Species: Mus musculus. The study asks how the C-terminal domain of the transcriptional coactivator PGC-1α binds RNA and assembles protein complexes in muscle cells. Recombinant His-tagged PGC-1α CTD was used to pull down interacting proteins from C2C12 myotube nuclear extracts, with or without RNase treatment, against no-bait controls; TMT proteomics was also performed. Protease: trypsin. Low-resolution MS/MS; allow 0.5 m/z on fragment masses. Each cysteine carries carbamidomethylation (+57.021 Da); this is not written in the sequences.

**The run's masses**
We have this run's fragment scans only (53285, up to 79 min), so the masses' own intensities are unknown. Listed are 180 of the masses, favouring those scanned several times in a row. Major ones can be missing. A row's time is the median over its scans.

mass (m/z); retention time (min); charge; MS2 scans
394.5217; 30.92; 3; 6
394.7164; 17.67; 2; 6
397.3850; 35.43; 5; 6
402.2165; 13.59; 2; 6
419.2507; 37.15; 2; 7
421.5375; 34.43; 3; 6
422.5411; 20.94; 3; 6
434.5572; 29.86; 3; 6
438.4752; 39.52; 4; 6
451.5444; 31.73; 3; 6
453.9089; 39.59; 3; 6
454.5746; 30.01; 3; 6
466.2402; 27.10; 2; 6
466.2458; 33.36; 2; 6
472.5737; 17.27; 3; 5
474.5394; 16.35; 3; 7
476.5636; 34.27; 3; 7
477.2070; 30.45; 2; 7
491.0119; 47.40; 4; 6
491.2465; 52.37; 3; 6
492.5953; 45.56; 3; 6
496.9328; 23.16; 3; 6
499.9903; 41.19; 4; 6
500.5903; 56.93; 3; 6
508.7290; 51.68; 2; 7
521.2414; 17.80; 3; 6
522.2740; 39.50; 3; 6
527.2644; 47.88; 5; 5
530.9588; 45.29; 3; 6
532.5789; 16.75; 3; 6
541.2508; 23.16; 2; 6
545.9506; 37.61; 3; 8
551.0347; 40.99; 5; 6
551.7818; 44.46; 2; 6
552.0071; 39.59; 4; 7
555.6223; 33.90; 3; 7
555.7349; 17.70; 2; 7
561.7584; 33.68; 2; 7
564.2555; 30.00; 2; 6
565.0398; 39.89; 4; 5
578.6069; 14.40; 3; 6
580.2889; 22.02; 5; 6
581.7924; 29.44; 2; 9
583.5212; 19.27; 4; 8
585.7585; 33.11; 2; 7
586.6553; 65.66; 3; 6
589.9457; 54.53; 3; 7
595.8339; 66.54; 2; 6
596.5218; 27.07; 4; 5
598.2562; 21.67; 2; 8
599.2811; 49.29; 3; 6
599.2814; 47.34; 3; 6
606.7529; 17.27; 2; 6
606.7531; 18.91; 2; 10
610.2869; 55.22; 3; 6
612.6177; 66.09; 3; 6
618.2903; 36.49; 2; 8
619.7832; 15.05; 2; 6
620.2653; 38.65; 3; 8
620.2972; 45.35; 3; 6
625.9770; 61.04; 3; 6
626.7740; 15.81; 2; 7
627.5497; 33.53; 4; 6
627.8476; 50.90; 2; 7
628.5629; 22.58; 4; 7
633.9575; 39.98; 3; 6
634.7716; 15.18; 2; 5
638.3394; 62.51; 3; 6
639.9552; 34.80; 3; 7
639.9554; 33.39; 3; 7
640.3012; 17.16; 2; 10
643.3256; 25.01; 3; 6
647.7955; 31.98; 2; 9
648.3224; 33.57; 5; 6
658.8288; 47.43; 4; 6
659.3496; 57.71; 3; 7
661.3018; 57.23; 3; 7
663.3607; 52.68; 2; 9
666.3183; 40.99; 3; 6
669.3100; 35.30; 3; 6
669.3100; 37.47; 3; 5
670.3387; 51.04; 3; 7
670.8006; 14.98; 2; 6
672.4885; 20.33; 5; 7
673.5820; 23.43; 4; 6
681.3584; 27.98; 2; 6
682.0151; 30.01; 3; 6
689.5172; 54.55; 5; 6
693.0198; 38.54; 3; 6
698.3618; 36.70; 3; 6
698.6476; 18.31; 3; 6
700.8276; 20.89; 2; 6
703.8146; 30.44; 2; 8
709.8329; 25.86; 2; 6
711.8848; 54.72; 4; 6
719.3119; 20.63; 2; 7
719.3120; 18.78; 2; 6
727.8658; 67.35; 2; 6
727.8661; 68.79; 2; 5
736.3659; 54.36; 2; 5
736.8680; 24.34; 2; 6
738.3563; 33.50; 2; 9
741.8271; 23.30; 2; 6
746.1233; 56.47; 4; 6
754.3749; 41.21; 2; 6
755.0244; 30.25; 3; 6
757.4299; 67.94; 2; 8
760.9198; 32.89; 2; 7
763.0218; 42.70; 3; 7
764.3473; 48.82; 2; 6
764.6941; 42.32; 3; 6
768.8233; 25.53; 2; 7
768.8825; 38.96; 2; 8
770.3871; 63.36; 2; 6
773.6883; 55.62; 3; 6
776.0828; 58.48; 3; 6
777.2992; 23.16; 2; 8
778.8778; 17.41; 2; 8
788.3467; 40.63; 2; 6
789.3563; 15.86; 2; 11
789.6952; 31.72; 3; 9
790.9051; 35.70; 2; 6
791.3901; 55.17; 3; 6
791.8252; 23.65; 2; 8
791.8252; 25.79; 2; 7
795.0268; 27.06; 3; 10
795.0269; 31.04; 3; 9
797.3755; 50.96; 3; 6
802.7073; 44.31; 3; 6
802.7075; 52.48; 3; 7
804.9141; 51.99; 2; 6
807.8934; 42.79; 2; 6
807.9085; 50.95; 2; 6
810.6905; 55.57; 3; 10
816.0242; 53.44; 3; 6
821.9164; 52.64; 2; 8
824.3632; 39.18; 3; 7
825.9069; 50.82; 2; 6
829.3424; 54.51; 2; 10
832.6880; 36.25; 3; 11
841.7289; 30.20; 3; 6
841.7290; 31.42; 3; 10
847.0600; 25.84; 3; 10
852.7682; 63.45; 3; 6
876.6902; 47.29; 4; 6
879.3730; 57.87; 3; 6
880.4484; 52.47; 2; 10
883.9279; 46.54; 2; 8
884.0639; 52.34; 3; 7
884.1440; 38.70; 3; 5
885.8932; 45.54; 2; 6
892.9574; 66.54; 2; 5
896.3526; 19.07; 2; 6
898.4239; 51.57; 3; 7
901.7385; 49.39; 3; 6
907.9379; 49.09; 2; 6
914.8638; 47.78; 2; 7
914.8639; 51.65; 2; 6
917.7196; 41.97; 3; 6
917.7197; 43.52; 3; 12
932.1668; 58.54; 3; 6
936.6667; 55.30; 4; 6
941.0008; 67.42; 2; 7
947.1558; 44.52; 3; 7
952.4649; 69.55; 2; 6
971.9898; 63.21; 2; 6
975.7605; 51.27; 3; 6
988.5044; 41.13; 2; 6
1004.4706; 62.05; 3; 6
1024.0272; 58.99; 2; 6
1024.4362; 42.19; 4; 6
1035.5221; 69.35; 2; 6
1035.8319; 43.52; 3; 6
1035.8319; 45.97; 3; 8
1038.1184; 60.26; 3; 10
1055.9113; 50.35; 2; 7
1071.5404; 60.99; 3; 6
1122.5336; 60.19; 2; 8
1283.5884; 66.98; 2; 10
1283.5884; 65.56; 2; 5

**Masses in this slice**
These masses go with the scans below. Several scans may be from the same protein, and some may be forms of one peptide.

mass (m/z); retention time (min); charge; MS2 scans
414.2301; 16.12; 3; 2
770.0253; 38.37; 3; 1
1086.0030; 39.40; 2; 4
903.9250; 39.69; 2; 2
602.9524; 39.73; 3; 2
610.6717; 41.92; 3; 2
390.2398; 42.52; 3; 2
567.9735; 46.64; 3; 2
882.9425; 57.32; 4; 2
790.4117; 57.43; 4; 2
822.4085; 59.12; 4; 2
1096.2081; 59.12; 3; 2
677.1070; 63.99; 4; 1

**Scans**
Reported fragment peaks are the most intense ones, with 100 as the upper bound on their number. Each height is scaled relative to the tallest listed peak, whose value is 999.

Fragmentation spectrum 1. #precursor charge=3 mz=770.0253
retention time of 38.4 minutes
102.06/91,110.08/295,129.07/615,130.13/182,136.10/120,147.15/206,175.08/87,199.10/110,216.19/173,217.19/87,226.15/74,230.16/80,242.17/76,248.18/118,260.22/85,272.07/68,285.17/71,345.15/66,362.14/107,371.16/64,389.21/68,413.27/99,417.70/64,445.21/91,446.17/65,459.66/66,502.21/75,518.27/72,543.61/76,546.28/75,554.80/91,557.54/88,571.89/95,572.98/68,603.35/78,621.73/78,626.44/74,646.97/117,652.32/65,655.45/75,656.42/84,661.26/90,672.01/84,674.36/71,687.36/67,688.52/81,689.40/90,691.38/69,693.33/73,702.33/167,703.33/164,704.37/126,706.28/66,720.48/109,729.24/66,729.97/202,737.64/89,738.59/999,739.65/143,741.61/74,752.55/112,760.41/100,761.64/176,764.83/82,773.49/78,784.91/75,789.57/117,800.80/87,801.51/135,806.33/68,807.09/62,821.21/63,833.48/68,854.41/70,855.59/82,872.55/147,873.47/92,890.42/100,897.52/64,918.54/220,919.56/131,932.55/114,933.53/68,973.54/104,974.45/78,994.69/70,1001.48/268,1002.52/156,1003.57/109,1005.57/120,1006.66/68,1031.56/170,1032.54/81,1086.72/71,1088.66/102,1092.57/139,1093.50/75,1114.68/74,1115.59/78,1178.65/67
Top hit: SEERAEVAESKCGDLEEELK
P(correct): 99%
Not ruled out: none in contention
Protein: Tropomyosin beta chain (Tpm2, P58774)
Fragment ions:
- 129.07: y1-H2O
- 1001.48: b9
- 147.15: y1
- 702.33: b6
- 1002.52: b9 isotope
- 872.55: b8
- 1092.57: y9
- 801.51: b7
- 932.55: y8
- 199.10: b2-H2O
- 1088.66: b10
- 760.41: y6
- 873.47: b8 isotope
- 260.22: y2
- 242.17: y2-H2O
- 502.21: b4
- 1093.50: y9 isotope
- 518.27: y4
- 674.36: a6
- 854.41: b8-H2O
- 933.53: y8 isotope
- 389.21: y3

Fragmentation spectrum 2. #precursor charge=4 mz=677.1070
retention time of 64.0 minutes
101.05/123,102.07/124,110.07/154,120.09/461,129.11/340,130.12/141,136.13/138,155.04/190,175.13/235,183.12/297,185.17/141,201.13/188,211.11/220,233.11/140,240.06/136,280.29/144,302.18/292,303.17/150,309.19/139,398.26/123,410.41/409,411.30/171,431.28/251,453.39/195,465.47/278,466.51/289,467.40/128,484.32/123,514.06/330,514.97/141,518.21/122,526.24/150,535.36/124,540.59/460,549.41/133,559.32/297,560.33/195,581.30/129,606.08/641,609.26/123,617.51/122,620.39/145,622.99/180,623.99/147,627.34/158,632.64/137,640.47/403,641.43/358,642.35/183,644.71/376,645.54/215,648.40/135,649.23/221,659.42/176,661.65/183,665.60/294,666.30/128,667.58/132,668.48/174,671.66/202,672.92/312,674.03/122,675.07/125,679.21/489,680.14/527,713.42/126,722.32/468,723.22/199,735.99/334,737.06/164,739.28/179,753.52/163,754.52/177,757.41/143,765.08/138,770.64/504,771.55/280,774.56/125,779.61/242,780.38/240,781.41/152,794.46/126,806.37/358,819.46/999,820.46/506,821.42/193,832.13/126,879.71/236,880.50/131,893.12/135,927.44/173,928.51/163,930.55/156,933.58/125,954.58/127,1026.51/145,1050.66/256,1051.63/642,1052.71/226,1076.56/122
Top hit: unknown

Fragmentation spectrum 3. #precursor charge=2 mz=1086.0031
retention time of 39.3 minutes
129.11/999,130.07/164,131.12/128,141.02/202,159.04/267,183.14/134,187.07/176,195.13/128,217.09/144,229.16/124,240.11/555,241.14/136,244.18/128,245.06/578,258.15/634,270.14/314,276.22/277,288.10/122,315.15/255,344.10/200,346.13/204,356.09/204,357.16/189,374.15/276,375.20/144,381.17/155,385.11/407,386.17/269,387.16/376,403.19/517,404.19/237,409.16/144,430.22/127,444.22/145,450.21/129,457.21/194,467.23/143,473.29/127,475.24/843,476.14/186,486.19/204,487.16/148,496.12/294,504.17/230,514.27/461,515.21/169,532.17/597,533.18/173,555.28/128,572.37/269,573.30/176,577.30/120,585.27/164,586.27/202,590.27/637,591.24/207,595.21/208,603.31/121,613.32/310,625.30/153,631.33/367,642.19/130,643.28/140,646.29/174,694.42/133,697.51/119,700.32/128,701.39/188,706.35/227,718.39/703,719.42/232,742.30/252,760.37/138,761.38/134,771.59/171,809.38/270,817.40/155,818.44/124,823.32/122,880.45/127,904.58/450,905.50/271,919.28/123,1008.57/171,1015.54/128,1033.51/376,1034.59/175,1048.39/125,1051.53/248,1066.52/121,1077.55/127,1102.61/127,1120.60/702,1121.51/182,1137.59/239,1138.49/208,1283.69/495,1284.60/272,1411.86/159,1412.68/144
Top hit: GTEDEVEKYSESVKDAQEK
P(correct): 99%
Not ruled out: none in contention
Protein: Tropomyosin beta chain (Tpm2, P58774)
Fragment ions:
- 129.11: y1-H2O
- 475.24: y4
- 718.39: y6
- 1120.60: y10
- 590.27: y5
- 258.15: y2-H2O
- 532.17: b5
- 403.19: b4
- 1283.69: y11
- 514.27: b5-H2O
- 904.58: y8
- 385.11: b4-H2O
- 1033.51: y9
- 631.33: b6
- 270.14: b3-H2O
- 613.32: b6-H2O
- 276.22: y2
- 1284.60: y11 isotope
- 905.50: y8 isotope
- 159.04: b2
- 742.30: b7-H2O
- 1051.53: b9
- 719.42: y6 isotope
- 504.17: a5
- 706.35: y12(2+)
- 591.24: y5 isotope
- 141.02: b2-H2O
- 701.39: y6-NH3
- 476.14: y4 isotope
- 1034.59: y9 isotope
- 533.18: b5 isotope
- 515.21: b5-H2O isotope
- 1411.86: y12
- 817.40: y7
- 1412.68: y12 isotope
- 760.37: b7
- 1015.54: y9-H2O
- 1102.61: y10-H2O
- 288.10: b3
- 603.31: a6

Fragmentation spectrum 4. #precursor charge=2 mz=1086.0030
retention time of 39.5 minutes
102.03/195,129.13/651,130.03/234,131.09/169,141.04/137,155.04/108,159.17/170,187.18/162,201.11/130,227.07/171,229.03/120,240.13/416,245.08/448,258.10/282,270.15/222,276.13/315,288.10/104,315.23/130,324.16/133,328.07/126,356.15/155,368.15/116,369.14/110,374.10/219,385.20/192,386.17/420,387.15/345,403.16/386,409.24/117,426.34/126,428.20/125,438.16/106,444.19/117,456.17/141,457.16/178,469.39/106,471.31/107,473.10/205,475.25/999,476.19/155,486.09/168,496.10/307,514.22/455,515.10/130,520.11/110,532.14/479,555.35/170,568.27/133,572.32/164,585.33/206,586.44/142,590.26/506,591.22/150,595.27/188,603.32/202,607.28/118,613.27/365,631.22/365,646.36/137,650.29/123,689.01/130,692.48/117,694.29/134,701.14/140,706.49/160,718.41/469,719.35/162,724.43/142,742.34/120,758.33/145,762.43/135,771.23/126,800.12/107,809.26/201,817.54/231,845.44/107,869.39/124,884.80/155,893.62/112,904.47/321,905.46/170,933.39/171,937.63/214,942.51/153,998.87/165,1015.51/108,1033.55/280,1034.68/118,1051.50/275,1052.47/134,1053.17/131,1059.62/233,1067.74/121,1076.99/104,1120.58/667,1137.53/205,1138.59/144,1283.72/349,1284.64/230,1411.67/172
The same precursor as scan 3 and at about the same time. Recurring here: that scan's y6, y7, y8, y9, y10, y11, y12 and y12(2+).
Top hit: GTEDEVEKYSESVKDAQEK
P(correct): 99%
Not ruled out: none in contention
Protein: Tropomyosin beta chain (Tpm2, P58774)
Fragment ions:
- 475.25: y4
- 1120.58: y10
- 129.13: y1-H2O
- 590.26: y5
- 532.14: b5
- 718.41: y6
- 514.22: b5-H2O
- 403.16: b4
- 613.27: b6-H2O
- 631.22: b6
- 1283.72: y11
- 904.47: y8
- 276.13: y2
- 1033.55: y9
- 1051.50: b9
- 817.54: y7
- 1284.64: y11 isotope
- 270.15: b3-H2O
- 603.32: a6
- 385.20: b4-H2O
- 1411.67: y12
- 159.17: b2
- 905.46: y8 isotope
- 572.32: y5-H2O
- 719.35: y6 isotope
- 706.49: y12(2+)
- 476.19: y4 isotope
- 942.51: y16(2+)
- 591.22: y5 isotope
- 141.04: b2-H2O
- 1052.47: b9 isotope
- 515.10: b5-H2O isotope
- 742.34: b7-H2O
- 1034.68: y9 isotope
- 1015.51: y9-H2O
- 288.10: b3
- 1076.99: precursor-H2O(2+)

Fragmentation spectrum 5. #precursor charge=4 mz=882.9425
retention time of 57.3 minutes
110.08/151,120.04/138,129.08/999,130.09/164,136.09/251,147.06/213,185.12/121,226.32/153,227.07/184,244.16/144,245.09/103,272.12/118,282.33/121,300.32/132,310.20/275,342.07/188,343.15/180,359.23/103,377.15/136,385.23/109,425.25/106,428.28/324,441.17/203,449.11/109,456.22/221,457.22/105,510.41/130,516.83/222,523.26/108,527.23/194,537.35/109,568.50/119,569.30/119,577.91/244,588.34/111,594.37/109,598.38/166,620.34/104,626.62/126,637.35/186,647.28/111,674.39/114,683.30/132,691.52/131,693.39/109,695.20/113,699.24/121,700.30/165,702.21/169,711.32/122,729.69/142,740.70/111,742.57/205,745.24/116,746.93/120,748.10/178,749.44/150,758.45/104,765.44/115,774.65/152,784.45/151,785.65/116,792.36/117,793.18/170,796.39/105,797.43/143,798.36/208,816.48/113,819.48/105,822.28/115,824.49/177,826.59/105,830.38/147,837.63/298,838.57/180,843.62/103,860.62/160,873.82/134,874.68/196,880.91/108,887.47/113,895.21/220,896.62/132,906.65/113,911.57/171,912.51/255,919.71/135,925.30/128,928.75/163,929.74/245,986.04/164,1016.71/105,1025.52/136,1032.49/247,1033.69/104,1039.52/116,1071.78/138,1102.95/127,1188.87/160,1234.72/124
Top hit: GGKGGVAAEALKDPEVCTDPTQLTTHAMGVNIYK
P(correct): 99%
Not ruled out: none in contention
Protein: Large ribosomal subunit protein mL54 (Mrpl54, Q9CPW3)
Fragment ions:
- 129.08: y1-H2O
- 428.28: a6
- 310.20: y2
- 136.09: imm(Y)
- 1032.49: y9
- 577.91: b13(2+)
- 456.22: b6
- 147.06: y1
- 798.36: b10
- 527.23: b7
- 824.49: y7
- 598.38: b8
- 110.08: imm(H)
- 1039.52: b12
- 693.39: y6
- 537.35: y4
- 1033.69: y9 isotope

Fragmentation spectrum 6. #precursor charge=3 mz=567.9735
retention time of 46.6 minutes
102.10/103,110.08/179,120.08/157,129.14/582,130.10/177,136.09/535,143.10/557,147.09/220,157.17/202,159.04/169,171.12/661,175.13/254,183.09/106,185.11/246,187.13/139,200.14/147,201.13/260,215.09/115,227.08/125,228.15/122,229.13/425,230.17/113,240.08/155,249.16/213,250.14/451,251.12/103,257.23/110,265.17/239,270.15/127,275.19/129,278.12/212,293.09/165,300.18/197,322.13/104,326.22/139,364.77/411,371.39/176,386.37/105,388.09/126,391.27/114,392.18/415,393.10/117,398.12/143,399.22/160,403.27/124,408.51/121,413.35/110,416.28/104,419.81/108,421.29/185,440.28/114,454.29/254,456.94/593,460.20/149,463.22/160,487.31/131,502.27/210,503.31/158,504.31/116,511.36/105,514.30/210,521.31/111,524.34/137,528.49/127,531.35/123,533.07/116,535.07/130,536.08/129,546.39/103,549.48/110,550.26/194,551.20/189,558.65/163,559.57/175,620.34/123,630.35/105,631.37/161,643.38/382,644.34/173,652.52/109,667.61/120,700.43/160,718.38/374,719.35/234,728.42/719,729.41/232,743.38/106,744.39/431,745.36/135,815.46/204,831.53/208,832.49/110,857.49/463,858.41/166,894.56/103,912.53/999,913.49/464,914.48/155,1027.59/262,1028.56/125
Top hit: VAVEYLDPSPEVQKK
P(correct): 99%
Not ruled out: none in contention
Protein: Mitotic checkpoint protein BUB3 (Bub3, Q9WVA3)
Fragment ions:
- 912.53: y8
- 728.42: y6
- 171.12: b2
- 456.94: y8(2+)
- 129.14: y1-H2O
- 143.10: a2
- 136.09: imm(Y)
- 913.49: y8 isotope
- 364.77: y6(2+)
- 1027.59: y9
- 729.41: y6 isotope
- 147.09: y1
- 514.30: y9(2+)
- 502.27: y4
- 815.46: y7
- 631.37: y5
- 399.22: b4
- 275.19: y2
- 270.15: b3
- 1028.56: y9 isotope
- 403.27: y3
- 408.51: y7(2+)
- 257.23: y2-H2O
- 652.52: y11(2+)

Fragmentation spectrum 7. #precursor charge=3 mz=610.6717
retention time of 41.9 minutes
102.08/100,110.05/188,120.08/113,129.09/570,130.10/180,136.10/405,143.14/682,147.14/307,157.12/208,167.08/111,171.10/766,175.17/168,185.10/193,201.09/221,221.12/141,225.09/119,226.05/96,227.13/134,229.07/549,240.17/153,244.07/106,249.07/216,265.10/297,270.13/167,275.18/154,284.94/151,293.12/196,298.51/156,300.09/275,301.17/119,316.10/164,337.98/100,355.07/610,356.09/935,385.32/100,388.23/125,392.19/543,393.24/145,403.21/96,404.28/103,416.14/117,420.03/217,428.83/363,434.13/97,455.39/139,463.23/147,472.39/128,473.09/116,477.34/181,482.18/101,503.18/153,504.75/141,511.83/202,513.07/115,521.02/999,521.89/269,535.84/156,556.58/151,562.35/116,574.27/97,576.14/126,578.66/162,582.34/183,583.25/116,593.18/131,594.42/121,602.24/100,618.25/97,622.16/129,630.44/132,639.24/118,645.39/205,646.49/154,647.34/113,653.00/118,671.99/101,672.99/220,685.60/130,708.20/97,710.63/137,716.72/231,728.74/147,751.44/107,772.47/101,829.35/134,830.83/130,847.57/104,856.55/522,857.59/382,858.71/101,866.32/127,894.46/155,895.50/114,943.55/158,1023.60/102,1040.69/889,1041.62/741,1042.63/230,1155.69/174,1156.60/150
Relative to scan 6, the neutral mass is about 128.09 Da heavier. Recurring here: that scan's b2, b3, y1 and y2. Moved by the same mass, divided by the ion's charge: scan 6's y4 to 630.44 (y5 here), y6 to 856.55 (y7 here), y6(2+) to 428.83 (y7(2+) here), y7 to 943.55 (y8 here), y7(2+) to 472.39 (y8(2+) here).
Top hit: VAVEYLDPSPEVQKKK
P(correct): 99%
Not ruled out: none in contention
Protein: Mitotic checkpoint protein BUB3 (Bub3, Q9WVA3)
Fragment ions:
- 521.02: y9(2+)
- 1040.69: y9
- 171.10: b2
- 1041.62: y9 isotope
- 143.14: a2
- 129.09: y1-H2O
- 856.55: y7
- 136.10: imm(Y)
- 428.83: y7(2+)
- 147.14: y1
- 716.72: y12(2+)
- 1155.69: y10
- 270.13: b3
- 578.66: y10(2+)
- 943.55: y8
- 275.18: y2
- 1156.60: y10 isotope
- 630.44: y5
- 472.39: y8(2+)
- 866.32: y15(2+)
- 562.35: b5
- 385.32: y3-H2O
- 403.21: y3

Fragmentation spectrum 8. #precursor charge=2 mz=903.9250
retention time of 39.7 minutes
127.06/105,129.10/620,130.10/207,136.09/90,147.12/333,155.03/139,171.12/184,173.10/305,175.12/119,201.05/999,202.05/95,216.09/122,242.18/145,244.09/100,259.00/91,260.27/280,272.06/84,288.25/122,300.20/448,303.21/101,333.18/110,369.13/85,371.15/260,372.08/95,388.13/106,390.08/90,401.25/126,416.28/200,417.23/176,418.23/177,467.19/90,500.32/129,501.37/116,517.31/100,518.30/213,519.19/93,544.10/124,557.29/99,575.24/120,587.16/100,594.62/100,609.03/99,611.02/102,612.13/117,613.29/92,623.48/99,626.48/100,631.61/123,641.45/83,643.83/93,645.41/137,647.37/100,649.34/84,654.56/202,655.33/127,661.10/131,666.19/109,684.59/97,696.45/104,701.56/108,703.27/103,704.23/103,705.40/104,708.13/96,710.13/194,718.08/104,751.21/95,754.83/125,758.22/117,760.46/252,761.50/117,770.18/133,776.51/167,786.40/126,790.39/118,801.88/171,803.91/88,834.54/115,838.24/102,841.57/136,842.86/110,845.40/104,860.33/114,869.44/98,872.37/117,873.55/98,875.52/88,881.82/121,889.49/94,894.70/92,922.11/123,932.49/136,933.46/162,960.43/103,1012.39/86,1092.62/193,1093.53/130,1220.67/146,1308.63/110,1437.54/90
Against scan 1, the neutral mass is about 501.22 Da lighter. Recurring here: that scan's y1, y2, y4, y6 and y9. Moved by the same mass: that scan's b6 to 201.05 (b2 here), b7 to 300.20 (b3 here), b8 to 371.15 (b4 here), b9 to 500.32 (b5 here), b10 to 587.16 (b6 here).
Top hit: AEVAESKCGDLEEELK
P(correct): 99%
Not ruled out: none in contention
Protein: Tropomyosin beta chain (Tpm2, P58774)
Fragment ions:
- 201.05: b2
- 129.10: y1-H2O
- 300.20: b3
- 147.12: y1
- 173.10: a2
- 260.27: y2
- 371.15: b4
- 760.46: y6
- 518.30: y4
- 654.56: y11(2+)
- 1092.62: y9
- 1220.67: y10
- 242.18: y2-H2O
- 932.49: y8 or b9
- 1093.53: y9 isotope
- 500.32: b5
- 761.50: y6 isotope
- 611.02: y10(2+)
- 647.37: y5
- 587.16: b6
- 372.08: b4 isotope
- 519.19: y4 isotope
- 803.91: y14(2+)
- 875.52: y7

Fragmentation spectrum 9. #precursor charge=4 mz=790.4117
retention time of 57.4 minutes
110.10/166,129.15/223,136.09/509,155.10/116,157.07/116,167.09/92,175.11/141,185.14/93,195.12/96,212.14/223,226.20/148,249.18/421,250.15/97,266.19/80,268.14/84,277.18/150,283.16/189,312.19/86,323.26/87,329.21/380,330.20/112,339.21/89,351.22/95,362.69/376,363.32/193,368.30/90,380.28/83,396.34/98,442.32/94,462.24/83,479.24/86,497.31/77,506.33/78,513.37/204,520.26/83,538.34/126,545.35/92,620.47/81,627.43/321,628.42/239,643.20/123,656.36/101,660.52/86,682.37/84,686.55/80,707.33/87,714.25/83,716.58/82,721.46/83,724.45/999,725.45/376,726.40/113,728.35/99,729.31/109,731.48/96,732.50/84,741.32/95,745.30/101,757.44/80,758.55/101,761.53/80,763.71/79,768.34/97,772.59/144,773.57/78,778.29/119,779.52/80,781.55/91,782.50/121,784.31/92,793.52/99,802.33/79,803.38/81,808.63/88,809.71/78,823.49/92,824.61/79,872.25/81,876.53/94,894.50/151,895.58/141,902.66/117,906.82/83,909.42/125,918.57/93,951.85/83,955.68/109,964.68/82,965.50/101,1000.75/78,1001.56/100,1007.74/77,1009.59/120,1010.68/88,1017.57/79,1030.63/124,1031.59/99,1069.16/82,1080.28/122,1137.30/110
Top hit: LYTGPGLAIHCMQVHKETIDAVPNAIPGR
P(correct): 99%
Not ruled out: none in contention
Protein: BUB3-interacting and GLEBS motif-containing protein ZNF207 (Znf207, Q9JMD0)
Fragment ions:
- 724.45: y7
- 136.09: imm(Y)
- 249.18: a2
- 329.21: y3
- 725.45: y7 isotope
- 362.69: y7(2+)
- 627.43: y6
- 513.37: y5
- 110.10: imm(H)
- 894.50: y9
- 277.18: b2
- 175.11: y1
- 1009.59: y10
- 1137.30: y20(2+)
- 442.32: y4
- 876.53: y9-H2O or y24(3+)
- 823.49: y8
- 1010.68: y10 isotope
- 312.19: y3-NH3

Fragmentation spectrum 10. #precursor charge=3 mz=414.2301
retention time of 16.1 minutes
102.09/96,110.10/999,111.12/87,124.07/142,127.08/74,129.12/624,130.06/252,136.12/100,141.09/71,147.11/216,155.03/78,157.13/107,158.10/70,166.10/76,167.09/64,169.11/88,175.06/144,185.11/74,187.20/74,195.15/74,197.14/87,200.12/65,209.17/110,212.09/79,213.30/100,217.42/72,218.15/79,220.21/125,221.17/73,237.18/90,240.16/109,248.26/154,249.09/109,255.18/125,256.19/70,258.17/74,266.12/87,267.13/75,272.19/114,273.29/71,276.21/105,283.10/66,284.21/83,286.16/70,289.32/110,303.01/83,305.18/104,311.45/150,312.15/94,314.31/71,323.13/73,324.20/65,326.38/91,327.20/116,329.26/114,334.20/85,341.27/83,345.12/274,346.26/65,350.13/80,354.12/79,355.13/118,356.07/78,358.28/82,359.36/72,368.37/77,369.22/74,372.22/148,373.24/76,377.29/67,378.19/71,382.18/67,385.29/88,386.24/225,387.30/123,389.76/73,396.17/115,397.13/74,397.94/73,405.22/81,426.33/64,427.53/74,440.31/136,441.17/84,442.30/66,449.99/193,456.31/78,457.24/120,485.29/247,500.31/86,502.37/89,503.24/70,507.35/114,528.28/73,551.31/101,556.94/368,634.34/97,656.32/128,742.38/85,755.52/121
Top hit: KVDRIENNPR
P(correct): 90%
Not ruled out: none in contention
Protein: Nuclear receptor corepressor 1 (Ncor1, Q60974)
Fragment ions:
- 556.94: y9(2+)
- 485.29: b8(2+)
- 386.24: y3
- 449.99: y7(2+)
- 175.06: y1
- 507.35: y8(2+)
- 272.19: y2
- 157.13: y1-H2O
- 500.31: y4
- 742.38: y6

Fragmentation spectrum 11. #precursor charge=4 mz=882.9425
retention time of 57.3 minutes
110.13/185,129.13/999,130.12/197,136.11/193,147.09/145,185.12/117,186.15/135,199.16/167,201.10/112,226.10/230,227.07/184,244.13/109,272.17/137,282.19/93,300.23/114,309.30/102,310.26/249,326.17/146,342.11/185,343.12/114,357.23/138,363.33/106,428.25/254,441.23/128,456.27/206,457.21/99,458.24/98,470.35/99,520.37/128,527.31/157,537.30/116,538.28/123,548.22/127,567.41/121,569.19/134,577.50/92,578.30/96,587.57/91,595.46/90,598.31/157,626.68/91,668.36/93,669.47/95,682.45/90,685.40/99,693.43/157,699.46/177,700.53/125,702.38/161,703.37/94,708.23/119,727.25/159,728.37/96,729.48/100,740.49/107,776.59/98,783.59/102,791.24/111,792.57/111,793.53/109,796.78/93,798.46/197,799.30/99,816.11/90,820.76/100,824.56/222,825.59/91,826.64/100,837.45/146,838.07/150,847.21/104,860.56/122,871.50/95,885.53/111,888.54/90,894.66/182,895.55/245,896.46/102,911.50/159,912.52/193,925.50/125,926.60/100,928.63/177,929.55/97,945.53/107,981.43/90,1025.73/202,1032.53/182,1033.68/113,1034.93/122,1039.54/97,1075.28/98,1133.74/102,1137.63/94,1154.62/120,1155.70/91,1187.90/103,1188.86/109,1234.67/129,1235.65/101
Same precursor as scan 5 and at about the same time. Shared peaks include that scan's b10, b12, y1, y2, y4, y6, y7 and y9.
Top hit: GGKGGVAAEALKDPEVCTDPTQLTTHAMGVNIYK
P(correct): 99%
Not ruled out: none in contention
Protein: Large ribosomal subunit protein mL54 (Mrpl54, Q9CPW3)
Fragment ions:
- 129.13: y1-H2O
- 310.26: y2
- 895.55: y8
- 226.10: b3-NH3
- 824.56: y7
- 456.27: b6
- 1025.73: y18(2+)
- 798.46: b10
- 136.11: imm(Y)
- 110.13: imm(H)
- 1032.53: y9
- 928.63: b19(2+)
- 911.50: b11
- 527.31: b7
- 693.43: y6
- 598.31: b8
- 147.09: y1
- 357.23: b5
- 1234.67: y11
- 520.37: b12(2+) or y4-NH3
- 1154.62: b13
- 537.30: y4
- 300.23: b4
- 1033.68: y9 isotope
- 740.49: b16(2+)
- 945.53: y17(2+)
- 1133.74: y10
- 896.46: y8 isotope
- 1235.65: y11 isotope
- 799.30: b10 isotope
- 1075.28: y19(2+)
- 1039.54: b12
- 1137.63: b13-NH3
- 282.19: b4-H2O
- 1155.70: b13 isotope
- 825.59: y7 isotope

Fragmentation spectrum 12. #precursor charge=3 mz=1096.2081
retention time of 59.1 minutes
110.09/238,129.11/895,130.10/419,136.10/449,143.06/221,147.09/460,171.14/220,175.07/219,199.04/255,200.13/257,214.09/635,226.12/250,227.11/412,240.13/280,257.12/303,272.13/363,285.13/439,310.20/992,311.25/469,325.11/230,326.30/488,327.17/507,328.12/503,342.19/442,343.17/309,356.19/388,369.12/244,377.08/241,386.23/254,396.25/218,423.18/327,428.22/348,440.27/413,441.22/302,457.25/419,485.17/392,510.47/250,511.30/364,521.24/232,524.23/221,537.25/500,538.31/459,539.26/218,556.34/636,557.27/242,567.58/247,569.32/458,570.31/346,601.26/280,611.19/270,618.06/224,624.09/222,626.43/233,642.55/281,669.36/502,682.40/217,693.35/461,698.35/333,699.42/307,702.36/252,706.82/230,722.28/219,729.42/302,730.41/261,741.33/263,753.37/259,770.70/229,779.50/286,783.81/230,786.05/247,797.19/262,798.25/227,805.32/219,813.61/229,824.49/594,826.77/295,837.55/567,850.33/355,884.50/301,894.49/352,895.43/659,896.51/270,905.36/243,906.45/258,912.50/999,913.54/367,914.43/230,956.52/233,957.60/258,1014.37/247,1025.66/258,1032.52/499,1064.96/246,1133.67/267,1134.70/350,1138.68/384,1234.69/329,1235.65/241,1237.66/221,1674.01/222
Against scan 5, this peptide measures about 242.14 Da lighter. The peaks in common include that scan's y1, y2, y4, y6, y7 and y9. Shifted by that mass: that scan's b6 to 214.09 (b3 here), b7 to 285.13 (b4 here), b8 to 356.19 (b5 here), b10 to 556.34 (b7 here).
Top hit: GGVAAEALKDPEVCTDPTQLTTHAMGVNIYK
P(correct): 99%
Not ruled out: none in contention
Protein: Large ribosomal subunit protein mL54 (Mrpl54, Q9CPW3)
Fragment ions:
- 912.50: b10
- 310.20: y2
- 129.11: y1-H2O
- 895.43: y8
- 556.34: b7
- 214.09: b3
- 824.49: y7
- 837.55: y15(2+)
- 669.36: b8
- 537.25: y4
- 1032.52: y9
- 693.35: y6
- 147.09: y1
- 136.10: imm(Y)
- 285.13: b4
- 485.17: b6
- 356.19: b5
- 1138.68: b12
- 913.54: b10 isotope
- 894.49: b10-H2O
- 1234.69: y11
- 423.18: y3
- 884.50: b26(3+) or a10
- 779.50: b9-H2O
- 896.51: y8 isotope
- 1133.67: y10
- 741.33: b15-NH3(2+) or b15-H2O(2+)
- 1025.66: y18(2+)
- 906.45: b18(2+)
- 567.58: y10(2+)
- 557.27: b7 isotope
- 1235.65: y11 isotope
- 110.09: imm(H)
- 618.06: y11(2+)
- 143.06: b4(2+)
- 1237.66: b13

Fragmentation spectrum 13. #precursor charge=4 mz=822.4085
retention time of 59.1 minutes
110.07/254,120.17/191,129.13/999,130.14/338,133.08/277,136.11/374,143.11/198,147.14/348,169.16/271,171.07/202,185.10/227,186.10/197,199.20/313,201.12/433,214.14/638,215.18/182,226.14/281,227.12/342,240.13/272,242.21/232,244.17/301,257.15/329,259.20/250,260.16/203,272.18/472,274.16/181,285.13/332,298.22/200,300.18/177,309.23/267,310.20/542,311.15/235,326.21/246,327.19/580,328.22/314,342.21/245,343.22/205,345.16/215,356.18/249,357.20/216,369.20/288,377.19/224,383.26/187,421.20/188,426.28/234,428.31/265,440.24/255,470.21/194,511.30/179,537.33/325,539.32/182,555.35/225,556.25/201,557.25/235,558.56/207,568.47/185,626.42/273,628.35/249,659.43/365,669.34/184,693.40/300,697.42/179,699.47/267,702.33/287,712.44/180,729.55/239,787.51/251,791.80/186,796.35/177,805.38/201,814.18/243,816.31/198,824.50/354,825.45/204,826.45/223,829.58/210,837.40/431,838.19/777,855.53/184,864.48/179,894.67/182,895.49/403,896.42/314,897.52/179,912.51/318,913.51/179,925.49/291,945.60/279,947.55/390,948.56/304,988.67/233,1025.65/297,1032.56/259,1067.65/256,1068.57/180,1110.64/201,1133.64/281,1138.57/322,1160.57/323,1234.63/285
The same neutral mass as scan 12, in a different charge state and at about the same time. Recurring here: scan 12's y6, y7, y8, y9, y10, y11, y15(2+) and y18(2+).
Top hit: GGVAAEALKDPEVCTDPTQLTTHAMGVNIYK
P(correct): 99%
Not ruled out: none in contention
Protein: Large ribosomal subunit protein mL54 (Mrpl54, Q9CPW3)
Fragment ions:
- 129.13: y1-H2O
- 214.14: b3
- 310.20: y2
- 837.40: y15(2+)
- 895.49: y8
- 136.11: imm(Y)
- 824.50: y7
- 147.14: y1
- 285.13: b4
- 537.33: y4
- 1138.57: b12
- 912.51: b10
- 693.40: y6
- 1025.65: y18(2+)
- 1234.63: y11
- 1133.64: y10
- 945.60: y17(2+)
- 699.47: b14(2+)
- 1032.56: y9
- 110.07: imm(H)
- 356.18: b5
- 825.45: y7 isotope
- 1110.64: a12
- 669.34: b8
- 913.51: b10 isotope

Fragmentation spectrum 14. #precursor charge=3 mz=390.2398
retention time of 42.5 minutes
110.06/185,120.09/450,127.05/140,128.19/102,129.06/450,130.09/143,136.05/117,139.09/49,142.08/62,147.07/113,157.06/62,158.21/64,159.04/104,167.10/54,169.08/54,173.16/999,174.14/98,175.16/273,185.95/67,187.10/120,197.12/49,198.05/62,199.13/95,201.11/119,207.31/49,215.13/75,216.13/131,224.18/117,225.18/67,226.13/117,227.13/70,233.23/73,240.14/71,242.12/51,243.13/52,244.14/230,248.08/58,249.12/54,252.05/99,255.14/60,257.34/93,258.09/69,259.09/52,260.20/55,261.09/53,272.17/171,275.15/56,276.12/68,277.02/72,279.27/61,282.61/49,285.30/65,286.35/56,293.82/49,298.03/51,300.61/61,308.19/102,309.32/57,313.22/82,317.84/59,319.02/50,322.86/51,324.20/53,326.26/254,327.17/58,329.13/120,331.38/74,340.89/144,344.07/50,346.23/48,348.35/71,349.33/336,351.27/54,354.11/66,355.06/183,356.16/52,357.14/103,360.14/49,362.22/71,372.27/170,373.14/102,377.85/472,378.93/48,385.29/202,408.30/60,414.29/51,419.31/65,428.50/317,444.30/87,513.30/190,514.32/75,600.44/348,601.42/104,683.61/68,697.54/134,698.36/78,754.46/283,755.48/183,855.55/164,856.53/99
Top hit: SLITGPSKLPR
P(correct): 99%
Not ruled out: none in contention
Protein: Nuclear receptor corepressor 1 (Ncor1, Q60974)
Fragment ions:
- 173.16: a2
- 377.85: y7(2+)
- 600.44: y5
- 349.33: y6(2+)
- 428.50: y8(2+)
- 754.46: y7
- 175.16: y1
- 385.29: y3
- 513.30: y4
- 272.17: y2
- 855.55: y8
- 697.54: y6
- 201.11: b2
- 601.42: y5 isotope
- 856.53: y8 isotope
- 257.34: y4(2+)
- 698.36: y6 isotope
- 514.32: y4 isotope
- 255.14: y2-NH3

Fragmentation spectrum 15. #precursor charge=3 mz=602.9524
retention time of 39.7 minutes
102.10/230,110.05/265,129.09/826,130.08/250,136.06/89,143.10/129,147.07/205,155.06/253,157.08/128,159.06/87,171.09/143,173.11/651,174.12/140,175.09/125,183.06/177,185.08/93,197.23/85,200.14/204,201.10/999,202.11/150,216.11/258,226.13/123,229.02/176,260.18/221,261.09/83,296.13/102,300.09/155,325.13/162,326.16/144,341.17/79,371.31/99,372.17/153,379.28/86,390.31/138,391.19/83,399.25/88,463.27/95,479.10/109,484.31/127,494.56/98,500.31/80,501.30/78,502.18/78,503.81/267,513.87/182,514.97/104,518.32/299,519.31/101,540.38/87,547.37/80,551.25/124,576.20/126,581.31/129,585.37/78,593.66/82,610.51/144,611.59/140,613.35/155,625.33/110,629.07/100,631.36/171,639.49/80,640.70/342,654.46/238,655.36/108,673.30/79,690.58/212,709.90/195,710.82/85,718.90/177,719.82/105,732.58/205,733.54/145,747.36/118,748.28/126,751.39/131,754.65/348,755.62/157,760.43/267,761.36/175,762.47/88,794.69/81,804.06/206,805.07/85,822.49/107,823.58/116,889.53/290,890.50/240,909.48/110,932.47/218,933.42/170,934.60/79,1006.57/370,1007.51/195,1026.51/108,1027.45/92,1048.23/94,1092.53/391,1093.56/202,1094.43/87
Same neutral mass as scan 8, in a different charge state and at about the same time. Shared peaks include scan 8's b3, y1, y2, y4, y6, y9, y11(2+) and y14(2+).
Top hit: AEVAESKCGDLEEELK
P(correct): 99%
Not ruled out: none in contention
Protein: Tropomyosin beta chain (Tpm2, P58774)
Fragment ions:
- 201.10: b2
- 129.09: y1-H2O
- 173.11: a2
- 1092.53: y9
- 754.65: y13(2+)
- 518.32: y4
- 760.43: y6
- 654.46: y11(2+)
- 260.18: y2
- 932.47: y8 or b9
- 804.06: y14(2+)
- 147.07: y1
- 1093.56: y9 isotope
- 709.90: b13(2+) or y12-H2O(2+)
- 183.06: b2-H2O
- 718.90: y12(2+)
- 300.09: b3
- 519.31: y4 isotope
- 500.31: b5 or y4-H2O

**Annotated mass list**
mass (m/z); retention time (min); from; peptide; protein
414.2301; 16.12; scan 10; KVDRIENNPR; Ncor1
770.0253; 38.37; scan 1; SEERAEVAESKCGDLEEELK; Tpm2
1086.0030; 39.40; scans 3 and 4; GTEDEVEKYSESVKDAQEK; Tpm2
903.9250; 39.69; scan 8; AEVAESKCGDLEEELK; Tpm2
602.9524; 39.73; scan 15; AEVAESKCGDLEEELK; Tpm2
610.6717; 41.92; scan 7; VAVEYLDPSPEVQKKK; Bub3
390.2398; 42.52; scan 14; SLITGPSKLPR; Ncor1
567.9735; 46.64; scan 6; VAVEYLDPSPEVQKK; Bub3
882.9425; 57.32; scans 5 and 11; GGKGGVAAEALKDPEVCTDPTQLTTHAMGVNIYK; Mrpl54
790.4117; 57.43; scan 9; LYTGPGLAIHCMQVHKETIDAVPNAIPGR; Znf207
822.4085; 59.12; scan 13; GGVAAEALKDPEVCTDPTQLTTHAMGVNIYK; Mrpl54
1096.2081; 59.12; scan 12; GGVAAEALKDPEVCTDPTQLTTHAMGVNIYK; Mrpl54
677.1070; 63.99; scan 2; unassigned; -

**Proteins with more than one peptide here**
- Scans 1, 3, 4, 8 and 15: 3 peptides of Tropomyosin beta chain (Tpm2, P58774). These scans cover residues 52-70 and 179-198 of its 284 residues.
- Scans 5, 11, 12 and 13: 2 peptides of Large ribosomal subunit protein mL54 (Mrpl54, Q9CPW3). These scans cover residues 43-76 of its 135 residues.
- Scans 6 and 7: 2 peptides of Mitotic checkpoint protein BUB3 (Bub3, Q9WVA3). These scans cover residues 203-218 of its 326 residues.
- Scans 10 and 14: 2 peptides of Nuclear receptor corepressor 1 (Ncor1, Q60974). These scans cover residues 321-330 and 1416-1426 of its 2453 residues.